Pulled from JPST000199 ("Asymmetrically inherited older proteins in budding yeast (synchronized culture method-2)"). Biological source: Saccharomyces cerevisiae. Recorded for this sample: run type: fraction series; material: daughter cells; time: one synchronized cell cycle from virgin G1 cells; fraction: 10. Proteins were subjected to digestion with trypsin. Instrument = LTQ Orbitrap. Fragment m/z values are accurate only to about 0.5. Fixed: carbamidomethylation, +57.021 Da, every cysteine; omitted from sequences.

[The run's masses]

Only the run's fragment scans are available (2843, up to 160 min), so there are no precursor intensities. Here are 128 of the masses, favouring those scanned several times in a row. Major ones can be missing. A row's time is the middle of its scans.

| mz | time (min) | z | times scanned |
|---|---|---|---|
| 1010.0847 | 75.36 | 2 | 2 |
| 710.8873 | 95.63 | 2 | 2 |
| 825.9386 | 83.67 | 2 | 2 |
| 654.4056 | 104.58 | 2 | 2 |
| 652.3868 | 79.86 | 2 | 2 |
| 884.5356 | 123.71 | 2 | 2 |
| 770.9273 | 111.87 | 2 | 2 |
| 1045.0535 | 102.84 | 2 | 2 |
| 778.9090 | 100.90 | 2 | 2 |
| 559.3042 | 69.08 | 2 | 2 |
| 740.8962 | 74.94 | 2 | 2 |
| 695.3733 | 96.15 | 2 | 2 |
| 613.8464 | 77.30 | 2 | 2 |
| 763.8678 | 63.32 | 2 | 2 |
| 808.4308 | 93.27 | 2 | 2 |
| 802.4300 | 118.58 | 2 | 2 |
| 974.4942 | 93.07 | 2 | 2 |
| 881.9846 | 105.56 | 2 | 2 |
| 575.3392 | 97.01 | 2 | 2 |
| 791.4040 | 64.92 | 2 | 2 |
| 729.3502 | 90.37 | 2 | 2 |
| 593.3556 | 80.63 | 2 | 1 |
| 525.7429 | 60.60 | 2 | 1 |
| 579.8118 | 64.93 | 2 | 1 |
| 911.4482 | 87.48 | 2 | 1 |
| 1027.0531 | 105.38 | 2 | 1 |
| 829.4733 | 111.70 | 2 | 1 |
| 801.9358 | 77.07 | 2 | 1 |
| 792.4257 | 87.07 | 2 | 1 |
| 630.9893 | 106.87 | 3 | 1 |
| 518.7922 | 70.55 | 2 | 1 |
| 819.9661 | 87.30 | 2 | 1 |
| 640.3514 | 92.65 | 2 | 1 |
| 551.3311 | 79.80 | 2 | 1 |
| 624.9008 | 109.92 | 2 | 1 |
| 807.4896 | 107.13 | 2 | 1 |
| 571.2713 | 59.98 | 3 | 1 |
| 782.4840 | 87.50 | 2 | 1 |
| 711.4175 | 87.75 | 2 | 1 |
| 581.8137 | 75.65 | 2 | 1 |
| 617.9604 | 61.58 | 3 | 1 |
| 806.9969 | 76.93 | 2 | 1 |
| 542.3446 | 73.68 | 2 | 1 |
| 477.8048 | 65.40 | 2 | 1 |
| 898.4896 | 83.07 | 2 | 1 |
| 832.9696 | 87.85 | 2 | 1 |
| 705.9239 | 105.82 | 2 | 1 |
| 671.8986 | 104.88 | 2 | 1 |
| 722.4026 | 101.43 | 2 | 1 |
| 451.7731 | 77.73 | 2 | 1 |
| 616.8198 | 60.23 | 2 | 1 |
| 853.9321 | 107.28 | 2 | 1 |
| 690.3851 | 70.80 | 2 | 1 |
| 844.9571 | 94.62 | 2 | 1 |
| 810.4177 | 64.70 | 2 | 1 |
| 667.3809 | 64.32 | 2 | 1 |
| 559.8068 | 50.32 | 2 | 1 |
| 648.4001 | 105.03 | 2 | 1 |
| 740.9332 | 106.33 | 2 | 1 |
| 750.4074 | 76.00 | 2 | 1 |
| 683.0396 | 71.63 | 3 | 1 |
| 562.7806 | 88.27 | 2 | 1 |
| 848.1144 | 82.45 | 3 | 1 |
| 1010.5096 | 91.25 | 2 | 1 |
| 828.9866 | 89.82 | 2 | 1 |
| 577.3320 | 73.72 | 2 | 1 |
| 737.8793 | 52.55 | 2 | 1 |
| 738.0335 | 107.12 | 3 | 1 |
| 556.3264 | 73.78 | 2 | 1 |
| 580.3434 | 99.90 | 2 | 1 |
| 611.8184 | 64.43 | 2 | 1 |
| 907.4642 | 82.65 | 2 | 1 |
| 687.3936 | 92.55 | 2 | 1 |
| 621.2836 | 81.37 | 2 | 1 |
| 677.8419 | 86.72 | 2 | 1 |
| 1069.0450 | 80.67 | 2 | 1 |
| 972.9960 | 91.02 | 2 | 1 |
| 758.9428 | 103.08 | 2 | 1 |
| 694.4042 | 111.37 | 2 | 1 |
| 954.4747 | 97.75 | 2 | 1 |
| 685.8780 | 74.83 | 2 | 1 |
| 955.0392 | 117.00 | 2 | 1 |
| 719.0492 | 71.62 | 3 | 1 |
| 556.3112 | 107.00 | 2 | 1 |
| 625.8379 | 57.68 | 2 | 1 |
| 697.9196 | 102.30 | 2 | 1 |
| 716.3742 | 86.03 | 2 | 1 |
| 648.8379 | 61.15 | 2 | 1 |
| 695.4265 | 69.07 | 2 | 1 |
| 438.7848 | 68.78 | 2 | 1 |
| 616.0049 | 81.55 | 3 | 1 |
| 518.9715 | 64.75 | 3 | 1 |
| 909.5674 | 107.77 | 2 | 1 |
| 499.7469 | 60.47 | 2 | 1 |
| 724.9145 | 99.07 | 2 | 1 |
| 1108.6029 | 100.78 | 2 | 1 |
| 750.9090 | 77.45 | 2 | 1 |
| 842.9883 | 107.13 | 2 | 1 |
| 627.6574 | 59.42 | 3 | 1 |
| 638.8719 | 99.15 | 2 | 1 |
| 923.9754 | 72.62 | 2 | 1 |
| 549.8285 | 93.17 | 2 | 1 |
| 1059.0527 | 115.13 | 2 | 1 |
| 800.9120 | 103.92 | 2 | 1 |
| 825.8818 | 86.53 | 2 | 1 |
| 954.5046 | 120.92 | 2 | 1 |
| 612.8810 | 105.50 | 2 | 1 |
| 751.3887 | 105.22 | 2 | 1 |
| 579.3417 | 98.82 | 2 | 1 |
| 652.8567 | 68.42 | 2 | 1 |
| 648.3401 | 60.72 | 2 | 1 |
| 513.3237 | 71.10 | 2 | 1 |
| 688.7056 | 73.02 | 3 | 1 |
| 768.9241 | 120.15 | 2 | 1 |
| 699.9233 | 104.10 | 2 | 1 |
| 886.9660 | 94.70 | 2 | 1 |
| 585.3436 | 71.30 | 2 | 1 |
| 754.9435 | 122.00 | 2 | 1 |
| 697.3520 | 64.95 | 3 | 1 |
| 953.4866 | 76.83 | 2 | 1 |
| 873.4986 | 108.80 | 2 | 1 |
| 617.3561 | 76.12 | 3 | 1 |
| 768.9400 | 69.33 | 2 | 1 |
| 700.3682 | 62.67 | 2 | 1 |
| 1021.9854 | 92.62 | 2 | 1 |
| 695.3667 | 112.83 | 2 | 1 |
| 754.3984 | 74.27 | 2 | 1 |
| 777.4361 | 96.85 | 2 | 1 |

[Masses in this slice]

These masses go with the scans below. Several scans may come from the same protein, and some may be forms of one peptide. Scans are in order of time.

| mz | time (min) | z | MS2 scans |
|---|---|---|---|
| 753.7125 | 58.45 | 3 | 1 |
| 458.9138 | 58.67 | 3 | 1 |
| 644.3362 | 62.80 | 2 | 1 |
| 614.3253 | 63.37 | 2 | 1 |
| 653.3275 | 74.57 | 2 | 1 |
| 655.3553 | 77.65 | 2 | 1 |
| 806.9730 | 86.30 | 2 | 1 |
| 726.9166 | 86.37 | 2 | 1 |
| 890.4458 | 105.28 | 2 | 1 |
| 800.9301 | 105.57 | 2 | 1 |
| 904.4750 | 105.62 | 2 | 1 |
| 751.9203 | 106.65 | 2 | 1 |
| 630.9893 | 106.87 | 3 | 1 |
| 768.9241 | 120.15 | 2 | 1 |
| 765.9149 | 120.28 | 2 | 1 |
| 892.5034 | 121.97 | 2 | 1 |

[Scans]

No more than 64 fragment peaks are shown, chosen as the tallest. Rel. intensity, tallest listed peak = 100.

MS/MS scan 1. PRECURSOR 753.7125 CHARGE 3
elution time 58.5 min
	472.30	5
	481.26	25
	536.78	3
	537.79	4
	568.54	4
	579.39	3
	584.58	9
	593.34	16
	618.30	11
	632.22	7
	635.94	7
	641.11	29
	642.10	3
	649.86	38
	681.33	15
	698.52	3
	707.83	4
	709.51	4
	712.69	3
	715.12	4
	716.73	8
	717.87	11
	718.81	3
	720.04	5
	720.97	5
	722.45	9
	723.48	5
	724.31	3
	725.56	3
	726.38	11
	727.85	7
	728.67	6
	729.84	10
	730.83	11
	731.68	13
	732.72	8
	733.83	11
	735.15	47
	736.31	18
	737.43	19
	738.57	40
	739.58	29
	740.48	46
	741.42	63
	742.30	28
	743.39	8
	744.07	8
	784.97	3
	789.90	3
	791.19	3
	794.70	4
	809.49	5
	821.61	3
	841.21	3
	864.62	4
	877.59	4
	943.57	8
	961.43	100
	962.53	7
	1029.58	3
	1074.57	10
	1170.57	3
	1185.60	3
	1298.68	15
Peptide call: NSSNSKPTQQIIPEGTATTER
How sure: 99%
Protein: Zinc finger protein MSN4 (MSN4, P33749)
Interpreted peaks: {"961.43": "y9", "481.26": "y9²⁺", "1074.57": "y10", "537.79": "y10²⁺", "722.45": "y13²⁺", "821.61": "y15²⁺", "1029.58": "y19²⁺", "618.30": "b6", "536.78": "b10²⁺", "1185.60": "b11", "593.34": "b11²⁺", "1298.68": "b12", "649.86": "b12²⁺", "698.52": "b13²⁺", "877.59": "b17²⁺", "1170.57": "y11-NH3", "641.11": "b12-H2O²⁺", "962.53": "y9+i"}

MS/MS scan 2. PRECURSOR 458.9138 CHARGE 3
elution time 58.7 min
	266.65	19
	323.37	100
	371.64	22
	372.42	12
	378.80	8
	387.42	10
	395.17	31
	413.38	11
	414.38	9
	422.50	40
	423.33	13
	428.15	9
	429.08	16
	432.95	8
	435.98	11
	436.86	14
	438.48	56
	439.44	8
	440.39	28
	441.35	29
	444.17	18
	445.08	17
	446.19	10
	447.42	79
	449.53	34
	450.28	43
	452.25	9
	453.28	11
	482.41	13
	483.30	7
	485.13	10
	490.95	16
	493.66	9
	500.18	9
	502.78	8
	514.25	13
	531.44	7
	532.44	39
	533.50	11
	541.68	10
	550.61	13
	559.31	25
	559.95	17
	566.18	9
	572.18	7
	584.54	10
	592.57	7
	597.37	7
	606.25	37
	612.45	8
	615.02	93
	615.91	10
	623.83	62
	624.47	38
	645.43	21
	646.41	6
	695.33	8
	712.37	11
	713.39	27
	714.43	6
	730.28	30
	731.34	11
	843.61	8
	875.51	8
Peptide call: KEIETEIHFTK
How sure: 99%
Protein: Prolyl 3,4-dihydroxylase TPA1 (TPA1, P40032)
Interpreted peaks: {"395.17": "y3", "532.44": "y4", "645.43": "y5", "323.37": "y5²⁺", "875.51": "y7", "438.48": "y7²⁺", "502.78": "y8²⁺", "559.31": "y9²⁺", "623.83": "y10²⁺", "500.18": "b4", "730.28": "b6", "843.61": "b7", "422.50": "b7²⁺", "490.95": "b8²⁺", "615.02": "b10²⁺", "378.80": "y6-H2O²⁺", "453.28": "prec-H2O³⁺", "533.50": "y4+i", "646.41": "y5+i", "731.34": "b6+i"}

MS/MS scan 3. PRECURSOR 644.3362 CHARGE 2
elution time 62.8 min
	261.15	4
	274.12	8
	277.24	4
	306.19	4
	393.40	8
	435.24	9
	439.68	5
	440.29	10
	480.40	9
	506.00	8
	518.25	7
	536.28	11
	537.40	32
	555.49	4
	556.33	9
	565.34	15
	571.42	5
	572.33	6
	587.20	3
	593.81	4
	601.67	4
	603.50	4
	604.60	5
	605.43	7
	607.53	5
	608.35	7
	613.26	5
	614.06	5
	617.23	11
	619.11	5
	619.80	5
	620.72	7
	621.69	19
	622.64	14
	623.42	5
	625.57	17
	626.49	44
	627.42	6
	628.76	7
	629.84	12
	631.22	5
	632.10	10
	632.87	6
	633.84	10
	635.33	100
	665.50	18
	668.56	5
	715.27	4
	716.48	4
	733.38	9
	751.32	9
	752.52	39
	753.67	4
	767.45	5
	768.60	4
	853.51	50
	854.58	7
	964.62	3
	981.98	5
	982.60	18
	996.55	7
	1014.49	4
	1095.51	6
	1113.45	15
Peptide call: TGFETSQGSLVR[Label:13C(6)]
How sure: 99%
Protein: Endoplasmic reticulum transmembrane helix translocase (SPF1, P39986)
Interpreted peaks: {"393.40": "y3", "480.40": "y4", "537.40": "y5", "665.50": "y6", "752.52": "y7", "853.51": "y8", "982.60": "y9", "565.34": "y10²⁺", "593.81": "y11²⁺", "306.19": "b3", "435.24": "b4", "536.28": "b5", "751.32": "b7", "964.62": "y9-H2O", "556.33": "y10-H2O²⁺", "518.25": "b5-H2O", "733.38": "b7-H2O", "635.33": "prec-H2O²⁺", "753.67": "y7+i", "854.58": "y8+i"}

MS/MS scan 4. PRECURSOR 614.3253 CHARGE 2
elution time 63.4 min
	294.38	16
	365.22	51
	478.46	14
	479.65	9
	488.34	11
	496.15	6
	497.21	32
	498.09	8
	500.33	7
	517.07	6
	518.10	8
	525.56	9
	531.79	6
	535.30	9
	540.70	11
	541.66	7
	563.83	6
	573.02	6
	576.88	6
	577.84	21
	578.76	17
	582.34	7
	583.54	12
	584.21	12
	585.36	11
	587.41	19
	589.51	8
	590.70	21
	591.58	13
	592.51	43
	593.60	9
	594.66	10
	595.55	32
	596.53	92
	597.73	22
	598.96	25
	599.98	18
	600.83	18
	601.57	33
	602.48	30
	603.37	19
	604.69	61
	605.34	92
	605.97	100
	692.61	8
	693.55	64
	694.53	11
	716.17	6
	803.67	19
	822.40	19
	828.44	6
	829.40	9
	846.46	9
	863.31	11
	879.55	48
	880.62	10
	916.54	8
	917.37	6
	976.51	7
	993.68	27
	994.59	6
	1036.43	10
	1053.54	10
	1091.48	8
Peptide call: FSNGETNIALR[Label:13C(6)]
How sure: 99%
Protein: Ribose-phosphate pyrophosphokinase 5 (PRS5, Q12265)
Interpreted peaks: {"294.38": "y2", "365.22": "y3", "478.46": "y4", "592.51": "y5", "693.55": "y6", "822.40": "y7", "879.55": "y8", "993.68": "y9", "497.21": "y9²⁺", "535.30": "b5", "863.31": "b8", "976.51": "y9-NH3", "846.46": "b8-NH3", "916.54": "b9-H2O", "605.34": "prec-H2O²⁺", "593.60": "y5+i", "694.53": "y6+i", "880.62": "y8+i", "994.59": "y9+i"}

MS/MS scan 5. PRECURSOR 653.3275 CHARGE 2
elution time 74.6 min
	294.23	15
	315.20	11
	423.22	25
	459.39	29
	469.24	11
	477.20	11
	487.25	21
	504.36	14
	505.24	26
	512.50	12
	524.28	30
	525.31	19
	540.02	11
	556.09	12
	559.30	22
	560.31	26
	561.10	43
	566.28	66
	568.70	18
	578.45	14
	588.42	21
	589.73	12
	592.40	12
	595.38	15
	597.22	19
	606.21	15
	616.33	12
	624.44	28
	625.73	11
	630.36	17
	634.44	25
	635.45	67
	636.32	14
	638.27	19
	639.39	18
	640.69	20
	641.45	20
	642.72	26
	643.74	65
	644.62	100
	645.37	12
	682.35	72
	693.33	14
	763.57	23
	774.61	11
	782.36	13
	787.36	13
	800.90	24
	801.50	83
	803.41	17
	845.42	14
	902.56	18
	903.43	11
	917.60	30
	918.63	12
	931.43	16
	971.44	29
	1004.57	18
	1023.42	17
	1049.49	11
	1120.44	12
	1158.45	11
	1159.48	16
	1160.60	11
Peptide call: unidentified

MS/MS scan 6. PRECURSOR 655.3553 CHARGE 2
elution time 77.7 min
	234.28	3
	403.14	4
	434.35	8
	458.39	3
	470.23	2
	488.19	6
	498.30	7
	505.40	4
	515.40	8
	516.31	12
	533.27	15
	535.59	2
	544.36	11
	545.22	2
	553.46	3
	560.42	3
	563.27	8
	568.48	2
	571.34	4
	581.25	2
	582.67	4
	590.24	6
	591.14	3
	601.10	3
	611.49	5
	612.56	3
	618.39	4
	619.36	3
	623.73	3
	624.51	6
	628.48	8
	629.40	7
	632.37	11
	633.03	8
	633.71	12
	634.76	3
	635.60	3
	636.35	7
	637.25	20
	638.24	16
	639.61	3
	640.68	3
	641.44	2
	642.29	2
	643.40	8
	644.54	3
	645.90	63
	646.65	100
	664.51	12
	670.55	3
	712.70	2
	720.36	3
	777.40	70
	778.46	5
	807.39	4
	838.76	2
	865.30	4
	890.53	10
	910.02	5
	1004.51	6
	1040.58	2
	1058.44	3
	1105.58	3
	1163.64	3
Peptide call: FGTNIITETVSK
How sure: 99%
Protein: Thioredoxin reductase 2, mitochondrial (TRR2, P38816)
Interpreted peaks: {"234.28": "y2", "434.35": "y4", "563.27": "y5", "664.51": "y6", "777.40": "y7", "890.53": "y8", "1004.51": "y9", "1105.58": "y10", "533.27": "b5", "1163.64": "b11", "544.36": "y10-H2O²⁺", "403.14": "b4-NH3", "515.40": "b5-H2O", "516.31": "b5-NH3", "618.39": "a6", "646.65": "prec-H2O²⁺", "778.46": "y7+i"}

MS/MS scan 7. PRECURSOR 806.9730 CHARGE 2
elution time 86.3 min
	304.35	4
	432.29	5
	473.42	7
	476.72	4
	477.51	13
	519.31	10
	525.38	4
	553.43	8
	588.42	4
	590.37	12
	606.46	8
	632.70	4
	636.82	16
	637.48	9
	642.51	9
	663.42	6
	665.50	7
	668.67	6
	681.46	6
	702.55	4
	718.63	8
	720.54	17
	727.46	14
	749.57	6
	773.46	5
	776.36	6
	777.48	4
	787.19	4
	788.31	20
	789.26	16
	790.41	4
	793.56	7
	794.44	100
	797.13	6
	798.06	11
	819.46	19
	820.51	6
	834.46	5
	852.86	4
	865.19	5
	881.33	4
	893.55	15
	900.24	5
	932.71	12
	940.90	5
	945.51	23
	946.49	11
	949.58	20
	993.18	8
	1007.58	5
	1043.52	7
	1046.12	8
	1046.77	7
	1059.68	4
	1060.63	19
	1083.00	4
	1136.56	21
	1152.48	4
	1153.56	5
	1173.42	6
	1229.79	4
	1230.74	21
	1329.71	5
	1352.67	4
Peptide call: SPVVGIQIVNEPLGGK[Label:13C(6)]
How sure: 99%
Protein: Glucan 1,3-beta-glucosidase 2 (EXG2, P52911)
Interpreted peaks: {"477.51": "y5", "606.46": "y6", "720.54": "y7", "819.46": "y8", "932.71": "y9", "1060.63": "y10", "1230.74": "y12", "665.50": "y13²⁺", "553.43": "b6", "681.46": "b7", "794.44": "b8", "893.55": "b9", "1007.58": "b10", "1136.56": "b11", "588.42": "y6-H2O", "1043.52": "y10-NH3", "663.42": "b7-H2O", "776.36": "b8-H2O", "525.38": "a6", "798.06": "prec-H2O²⁺", "820.51": "y8+i"}

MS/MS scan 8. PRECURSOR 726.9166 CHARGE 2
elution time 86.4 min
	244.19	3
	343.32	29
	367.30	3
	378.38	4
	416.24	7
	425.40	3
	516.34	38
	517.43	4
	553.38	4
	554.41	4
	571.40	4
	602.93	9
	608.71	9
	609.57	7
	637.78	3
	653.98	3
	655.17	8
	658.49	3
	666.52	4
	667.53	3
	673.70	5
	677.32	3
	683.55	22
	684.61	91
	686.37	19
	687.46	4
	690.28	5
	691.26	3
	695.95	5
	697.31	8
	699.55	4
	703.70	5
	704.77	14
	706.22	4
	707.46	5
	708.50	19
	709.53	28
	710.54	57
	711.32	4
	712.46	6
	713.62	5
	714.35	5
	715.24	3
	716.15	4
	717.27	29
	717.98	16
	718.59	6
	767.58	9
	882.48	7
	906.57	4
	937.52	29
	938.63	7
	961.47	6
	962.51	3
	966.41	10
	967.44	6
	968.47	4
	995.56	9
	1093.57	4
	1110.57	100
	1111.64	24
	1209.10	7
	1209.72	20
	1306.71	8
Peptide call: RFPDGIPVLDPVK
How sure: 99%
Protein: ATP-dependent RNA helicase DOB1 (MTR4, P47047)
Interpreted peaks: {"343.32": "y3", "571.40": "y5", "767.58": "y7", "937.52": "y9", "516.34": "b4", "686.37": "b6", "882.48": "b8", "995.56": "b9", "1110.57": "b10", "1306.71": "b12", "553.38": "y5-H2O", "554.41": "y5-NH3", "1093.57": "b10-NH3", "717.98": "prec-H2O²⁺", "517.43": "b4+i", "687.46": "b6+i", "938.63": "y9+i", "1111.64": "b10+i"}

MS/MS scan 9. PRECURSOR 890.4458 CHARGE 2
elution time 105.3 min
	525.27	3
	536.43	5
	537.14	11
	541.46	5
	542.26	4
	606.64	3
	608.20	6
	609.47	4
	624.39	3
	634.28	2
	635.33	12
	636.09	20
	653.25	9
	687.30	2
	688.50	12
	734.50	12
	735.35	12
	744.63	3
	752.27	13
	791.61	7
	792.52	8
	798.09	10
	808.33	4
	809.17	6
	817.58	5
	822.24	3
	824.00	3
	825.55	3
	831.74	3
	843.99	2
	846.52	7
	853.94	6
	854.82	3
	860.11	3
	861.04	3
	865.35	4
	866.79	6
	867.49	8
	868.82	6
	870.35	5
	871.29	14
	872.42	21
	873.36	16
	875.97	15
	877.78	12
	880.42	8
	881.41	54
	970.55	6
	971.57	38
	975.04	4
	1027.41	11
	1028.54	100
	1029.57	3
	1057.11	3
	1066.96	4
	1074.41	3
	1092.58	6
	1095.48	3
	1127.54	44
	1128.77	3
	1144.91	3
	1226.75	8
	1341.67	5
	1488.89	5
Peptide call: QYFDVVGPSVFSCLR[Label:13C(6)]
How sure: 99%
Protein: eIF-2-alpha kinase activator GCN1 (GCN1, P33892)
Interpreted peaks: {"541.46": "y4", "688.50": "y5", "971.57": "y8", "1028.54": "y9", "1127.54": "y10", "1226.75": "y11", "1341.67": "y12", "1488.89": "y13", "653.25": "b5", "752.27": "b6", "1092.58": "b10", "537.14": "b4-NH3", "635.33": "b5-H2O", "636.09": "b5-NH3", "734.50": "b6-H2O", "735.35": "b6-NH3", "792.52": "b7-NH3", "1074.41": "b10-H2O", "881.41": "prec-H2O²⁺", "1029.57": "y9+i"}

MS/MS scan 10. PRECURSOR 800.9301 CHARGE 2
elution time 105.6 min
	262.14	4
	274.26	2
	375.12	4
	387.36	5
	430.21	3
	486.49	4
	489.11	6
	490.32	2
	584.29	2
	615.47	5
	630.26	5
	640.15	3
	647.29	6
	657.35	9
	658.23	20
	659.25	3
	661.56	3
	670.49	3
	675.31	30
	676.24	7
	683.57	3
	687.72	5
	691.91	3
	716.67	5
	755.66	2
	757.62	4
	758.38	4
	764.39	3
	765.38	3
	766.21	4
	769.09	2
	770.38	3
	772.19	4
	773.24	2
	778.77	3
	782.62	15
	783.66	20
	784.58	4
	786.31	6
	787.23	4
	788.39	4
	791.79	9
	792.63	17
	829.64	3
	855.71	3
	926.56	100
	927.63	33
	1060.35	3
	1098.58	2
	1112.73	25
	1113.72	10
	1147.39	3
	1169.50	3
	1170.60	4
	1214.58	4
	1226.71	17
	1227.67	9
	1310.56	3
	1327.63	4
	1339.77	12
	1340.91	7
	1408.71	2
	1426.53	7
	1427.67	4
Peptide call: TCLNWPLTEVIVR
How sure: 99%
Protein: Protein MSN5 (MSN5, P52918)
Interpreted peaks: {"274.26": "y2", "387.36": "y3", "486.49": "y4", "615.47": "y5", "829.64": "y7", "926.56": "y8", "1112.73": "y9", "1226.71": "y10", "1339.77": "y11", "670.49": "y11²⁺", "262.14": "b2", "375.12": "b3", "489.11": "b4", "675.31": "b5", "772.19": "b6", "1214.58": "b10", "1327.63": "b11", "657.35": "b5-H2O", "658.23": "b5-NH3", "1098.58": "b9-NH3", "1310.56": "b11-NH3", "1408.71": "b12-H2O", "647.29": "a5", "791.79": "prec-H2O²⁺", "659.25": "b5-NH3+i", "676.24": "b5+i", "773.24": "b6+i", "927.63": "y8+i", "1113.72": "y9+i", "1227.67": "y10+i", "1340.91": "y11+i"}

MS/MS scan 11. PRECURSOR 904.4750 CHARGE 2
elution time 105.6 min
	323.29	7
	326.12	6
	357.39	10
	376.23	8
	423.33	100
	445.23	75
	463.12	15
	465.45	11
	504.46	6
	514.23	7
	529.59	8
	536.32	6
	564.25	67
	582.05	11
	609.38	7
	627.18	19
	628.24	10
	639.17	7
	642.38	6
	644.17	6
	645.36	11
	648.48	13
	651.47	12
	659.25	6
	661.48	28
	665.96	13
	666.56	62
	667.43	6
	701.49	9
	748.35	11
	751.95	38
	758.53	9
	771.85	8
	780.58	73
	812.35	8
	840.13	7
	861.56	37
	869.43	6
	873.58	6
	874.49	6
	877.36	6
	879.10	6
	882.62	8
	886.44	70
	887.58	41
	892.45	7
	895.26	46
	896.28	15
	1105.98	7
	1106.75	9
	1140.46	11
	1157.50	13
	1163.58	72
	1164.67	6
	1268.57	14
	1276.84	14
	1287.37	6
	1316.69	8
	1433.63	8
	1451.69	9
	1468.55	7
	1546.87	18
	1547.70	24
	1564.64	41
Peptide call: TFGPELGNNNIFFIPK
How sure: 99%
Protein: mRNA cleavage and polyadenylation factor CLP1 (CLP1, Q08685)
Interpreted peaks: {"357.39": "y3", "651.47": "y5", "1106.75": "y9", "1163.58": "y10", "1276.84": "y11", "639.17": "y11²⁺", "751.95": "y13²⁺", "780.58": "y14²⁺", "645.36": "b6", "1157.50": "b11", "1451.69": "b13", "1564.64": "b14", "514.23": "b5-H2O", "627.18": "b6-H2O", "1140.46": "b11-NH3", "1433.63": "b13-H2O", "1546.87": "b14-H2O", "1547.70": "b14-NH3", "895.26": "prec-H2O²⁺", "1164.67": "y10+i"}

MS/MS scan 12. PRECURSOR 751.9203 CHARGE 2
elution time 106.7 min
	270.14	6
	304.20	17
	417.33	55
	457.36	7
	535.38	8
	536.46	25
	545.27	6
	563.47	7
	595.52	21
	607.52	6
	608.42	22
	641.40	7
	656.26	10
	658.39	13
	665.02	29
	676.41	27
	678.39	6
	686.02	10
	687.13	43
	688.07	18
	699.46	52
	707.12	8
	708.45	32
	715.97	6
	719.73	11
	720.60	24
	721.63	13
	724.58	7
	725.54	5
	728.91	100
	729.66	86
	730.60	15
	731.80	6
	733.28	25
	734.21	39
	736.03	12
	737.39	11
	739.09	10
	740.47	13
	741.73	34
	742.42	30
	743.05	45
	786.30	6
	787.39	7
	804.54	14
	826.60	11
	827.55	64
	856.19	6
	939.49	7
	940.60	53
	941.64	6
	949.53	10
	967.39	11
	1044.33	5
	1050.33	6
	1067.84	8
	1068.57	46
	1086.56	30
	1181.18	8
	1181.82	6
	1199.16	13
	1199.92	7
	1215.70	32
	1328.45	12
Peptide call: SSIFQIQYLIER[Label:13C(6)]
How sure: 99%
Protein: Chromatin structure-remodeling complex protein RSC3 (RSC3, Q06639)
Interpreted peaks: {"536.46": "y4", "699.46": "y5", "827.55": "y6", "940.60": "y7", "1068.57": "y8", "1215.70": "y9", "608.42": "y9²⁺", "665.02": "y10²⁺", "708.45": "y11²⁺", "563.47": "b5", "676.41": "b6", "804.54": "b7", "967.39": "b8", "270.14": "b3-H2O", "417.33": "b4-H2O", "545.27": "b5-H2O", "658.39": "b6-H2O", "787.39": "b7-NH3", "949.53": "b8-H2O", "939.49": "a8", "743.05": "prec-H2O²⁺", "941.64": "y7+i"}

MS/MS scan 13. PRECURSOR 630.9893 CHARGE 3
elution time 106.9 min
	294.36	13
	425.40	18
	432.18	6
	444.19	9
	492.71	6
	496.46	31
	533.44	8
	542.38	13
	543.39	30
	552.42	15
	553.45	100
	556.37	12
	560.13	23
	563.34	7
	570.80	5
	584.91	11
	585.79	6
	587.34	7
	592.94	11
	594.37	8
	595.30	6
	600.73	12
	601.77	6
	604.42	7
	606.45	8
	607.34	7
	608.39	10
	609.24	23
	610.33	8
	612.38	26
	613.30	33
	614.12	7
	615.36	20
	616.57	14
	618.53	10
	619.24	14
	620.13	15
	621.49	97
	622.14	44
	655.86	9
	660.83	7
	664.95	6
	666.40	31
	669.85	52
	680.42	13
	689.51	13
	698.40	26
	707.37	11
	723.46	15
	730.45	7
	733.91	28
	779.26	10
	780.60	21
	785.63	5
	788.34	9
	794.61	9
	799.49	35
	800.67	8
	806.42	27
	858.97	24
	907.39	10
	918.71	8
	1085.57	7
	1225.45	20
Peptide call: SSEGAQFVTGFGGIGAMLR[Label:13C(6)]
How sure: 99%
Protein: Eukaryotic peptide chain release factor subunit 1 (SUP45, P12385)
Interpreted peaks: {"294.36": "y2", "425.40": "y3", "496.46": "y4", "553.45": "y5", "723.46": "y7", "780.60": "y8", "492.71": "y10²⁺", "1085.57": "y11", "543.39": "y11²⁺", "592.94": "y12²⁺", "730.45": "y14²⁺", "794.61": "y16²⁺", "858.97": "y17²⁺", "432.18": "b5", "560.13": "b6", "707.37": "b7", "806.42": "b8", "907.39": "b9", "556.37": "b11²⁺", "584.91": "b12²⁺", "1225.45": "b13", "613.30": "b13²⁺", "669.85": "b14²⁺", "698.40": "b15²⁺", "733.91": "b16²⁺", "799.49": "b17²⁺", "785.63": "y16-H2O²⁺", "542.38": "b6-H2O", "788.34": "b8-H2O", "604.42": "b13-H2O²⁺", "660.83": "b14-H2O²⁺", "666.40": "y6 or y13²⁺", "689.51": "b15-H2O²⁺ or b7-H2O"}

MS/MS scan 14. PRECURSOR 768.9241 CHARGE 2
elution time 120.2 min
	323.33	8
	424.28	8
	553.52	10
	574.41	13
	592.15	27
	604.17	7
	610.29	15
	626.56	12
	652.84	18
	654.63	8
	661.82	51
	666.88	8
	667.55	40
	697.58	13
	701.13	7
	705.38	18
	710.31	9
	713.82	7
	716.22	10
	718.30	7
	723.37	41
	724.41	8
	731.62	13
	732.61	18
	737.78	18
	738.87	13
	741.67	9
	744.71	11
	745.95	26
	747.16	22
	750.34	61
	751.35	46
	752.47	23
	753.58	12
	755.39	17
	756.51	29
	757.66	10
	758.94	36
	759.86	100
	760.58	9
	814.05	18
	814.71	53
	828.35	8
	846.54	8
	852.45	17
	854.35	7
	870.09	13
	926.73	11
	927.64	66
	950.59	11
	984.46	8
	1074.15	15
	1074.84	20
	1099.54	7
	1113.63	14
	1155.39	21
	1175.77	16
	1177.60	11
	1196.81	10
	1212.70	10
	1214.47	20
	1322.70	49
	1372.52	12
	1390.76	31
Peptide call: TIFTFIFNETGLK[Label:13C(6)]
How sure: 99%
Protein: Nuclear cap-binding protein complex subunit 1 (STO1, P34160)
Interpreted peaks: {"323.33": "y3", "424.28": "y4", "553.52": "y5", "667.55": "y6", "814.71": "y7", "927.64": "y8", "1074.84": "y9", "1175.77": "y10", "1322.70": "y11", "661.82": "y11²⁺", "718.30": "y12²⁺", "610.29": "b5", "723.37": "b6", "984.46": "b8", "1113.63": "b9", "1214.47": "b10", "705.38": "b6-H2O", "852.45": "b7-H2O", "759.86": "prec-H2O²⁺", "724.41": "b6+i"}

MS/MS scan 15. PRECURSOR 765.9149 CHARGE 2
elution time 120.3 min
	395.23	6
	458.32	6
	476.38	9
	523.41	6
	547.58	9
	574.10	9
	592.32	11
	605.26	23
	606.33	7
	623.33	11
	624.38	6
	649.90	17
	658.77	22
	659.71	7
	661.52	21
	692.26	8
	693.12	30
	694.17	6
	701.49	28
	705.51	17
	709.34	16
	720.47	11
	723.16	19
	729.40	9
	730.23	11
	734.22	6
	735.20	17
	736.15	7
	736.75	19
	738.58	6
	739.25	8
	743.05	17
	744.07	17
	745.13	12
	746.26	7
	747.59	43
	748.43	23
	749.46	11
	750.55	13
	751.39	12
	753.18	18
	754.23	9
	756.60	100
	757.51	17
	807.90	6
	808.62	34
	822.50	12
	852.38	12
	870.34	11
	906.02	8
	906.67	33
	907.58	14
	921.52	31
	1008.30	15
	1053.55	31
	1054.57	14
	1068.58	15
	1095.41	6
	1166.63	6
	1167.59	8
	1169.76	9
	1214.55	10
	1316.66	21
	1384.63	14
Relative to scan 14, the neutral mass is about 6.02 Da lighter. The peaks in common include that scan's b10. Moved by the same mass: scan 14's y6 to 661.52, y7 to 808.62, y8 to 921.52, y9 to 1068.58, y10 to 1169.76.
Peptide call: TIFTFIFNETGLK
How sure: 99%
Protein: Nuclear cap-binding protein complex subunit 1 (STO1, P34160)
Interpreted peaks: {"661.52": "y6", "808.62": "y7", "921.52": "y8", "1068.58": "y9", "1169.76": "y10", "1316.66": "y11", "658.77": "y11²⁺", "870.34": "b7", "1214.55": "b10", "1384.63": "b12", "592.32": "b5-H2O", "705.51": "b6-H2O", "852.38": "b7-H2O", "1095.41": "b9-H2O", "756.60": "prec-H2O²⁺"}

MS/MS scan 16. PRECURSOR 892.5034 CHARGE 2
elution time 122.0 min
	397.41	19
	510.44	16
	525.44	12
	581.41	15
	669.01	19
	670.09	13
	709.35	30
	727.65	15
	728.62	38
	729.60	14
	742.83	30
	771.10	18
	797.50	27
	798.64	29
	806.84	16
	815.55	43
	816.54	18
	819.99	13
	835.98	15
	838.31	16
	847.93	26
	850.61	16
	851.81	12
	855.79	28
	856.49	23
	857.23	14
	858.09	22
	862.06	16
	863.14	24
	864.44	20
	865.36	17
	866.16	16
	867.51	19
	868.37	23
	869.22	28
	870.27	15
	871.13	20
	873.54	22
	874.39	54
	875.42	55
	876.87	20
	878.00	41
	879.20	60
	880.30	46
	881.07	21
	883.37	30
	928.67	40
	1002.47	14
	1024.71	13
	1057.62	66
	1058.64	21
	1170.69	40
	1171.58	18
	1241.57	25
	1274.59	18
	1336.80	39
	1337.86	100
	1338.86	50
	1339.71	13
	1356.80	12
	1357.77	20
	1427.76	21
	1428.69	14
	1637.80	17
Peptide call: ATAIADALELSFALIHK
How sure: 99%
Protein: Ribose-phosphate pyrophosphokinase 5 (PRS5, Q12265)
Interpreted peaks: {"397.41": "y3", "510.44": "y4", "581.41": "y5", "728.62": "y6", "815.55": "y7", "928.67": "y8", "1057.62": "y9", "1170.69": "y10", "1356.80": "y12", "1427.76": "y13", "771.10": "y14²⁺", "857.23": "y16²⁺", "856.49": "b9", "1274.59": "b13", "1637.80": "b16", "709.35": "b8-H2O", "797.50": "y7-H2O or y15-H2O²⁺", "883.37": "prec-H2O²⁺", "729.60": "y6+i", "816.54": "y7+i", "1058.64": "y9+i", "1171.58": "y10+i", "1428.69": "y13+i"}

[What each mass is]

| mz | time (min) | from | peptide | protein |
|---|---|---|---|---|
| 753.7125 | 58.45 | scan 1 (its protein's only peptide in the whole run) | NSSNSKPTQQIIPEGTATTER | MSN4 (rests on one peptide) |
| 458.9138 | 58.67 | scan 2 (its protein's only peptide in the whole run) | KEIETEIHFTK | TPA1 (rests on one peptide) |
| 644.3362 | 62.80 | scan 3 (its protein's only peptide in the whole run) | TGFETSQGSLVR[Label:13C(6)] | SPF1 (rests on one peptide) |
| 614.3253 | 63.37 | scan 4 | FSNGETNIALR[Label:13C(6)] | PRS5 |
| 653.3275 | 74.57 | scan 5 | unknown | - |
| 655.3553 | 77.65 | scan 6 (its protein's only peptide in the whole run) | FGTNIITETVSK | TRR2 (rests on one peptide) |
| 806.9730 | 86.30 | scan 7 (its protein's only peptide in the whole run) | SPVVGIQIVNEPLGGK[Label:13C(6)] | EXG2 (rests on one peptide) |
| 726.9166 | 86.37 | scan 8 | RFPDGIPVLDPVK | MTR4 |
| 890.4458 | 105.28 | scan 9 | QYFDVVGPSVFSCLR[Label:13C(6)] | GCN1 |
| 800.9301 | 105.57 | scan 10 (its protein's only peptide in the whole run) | TCLNWPLTEVIVR | MSN5 (rests on one peptide) |
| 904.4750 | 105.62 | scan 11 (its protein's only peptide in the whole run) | TFGPELGNNNIFFIPK | CLP1 (rests on one peptide) |
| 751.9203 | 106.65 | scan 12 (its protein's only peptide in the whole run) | SSIFQIQYLIER[Label:13C(6)] | RSC3 (rests on one peptide) |
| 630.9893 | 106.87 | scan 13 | SSEGAQFVTGFGGIGAMLR[Label:13C(6)] | SUP45 |
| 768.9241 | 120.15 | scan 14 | TIFTFIFNETGLK[Label:13C(6)] | STO1 |
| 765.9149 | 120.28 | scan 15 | TIFTFIFNETGLK | STO1 |
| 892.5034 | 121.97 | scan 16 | ATAIADALELSFALIHK | PRS5 |

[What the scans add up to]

- Scans 4 and 16: 2 peptides of Ribose-phosphate pyrophosphokinase 5 (PRS5, Q12265). These scans cover residues 37-47 and 292-308 of its 496 residues.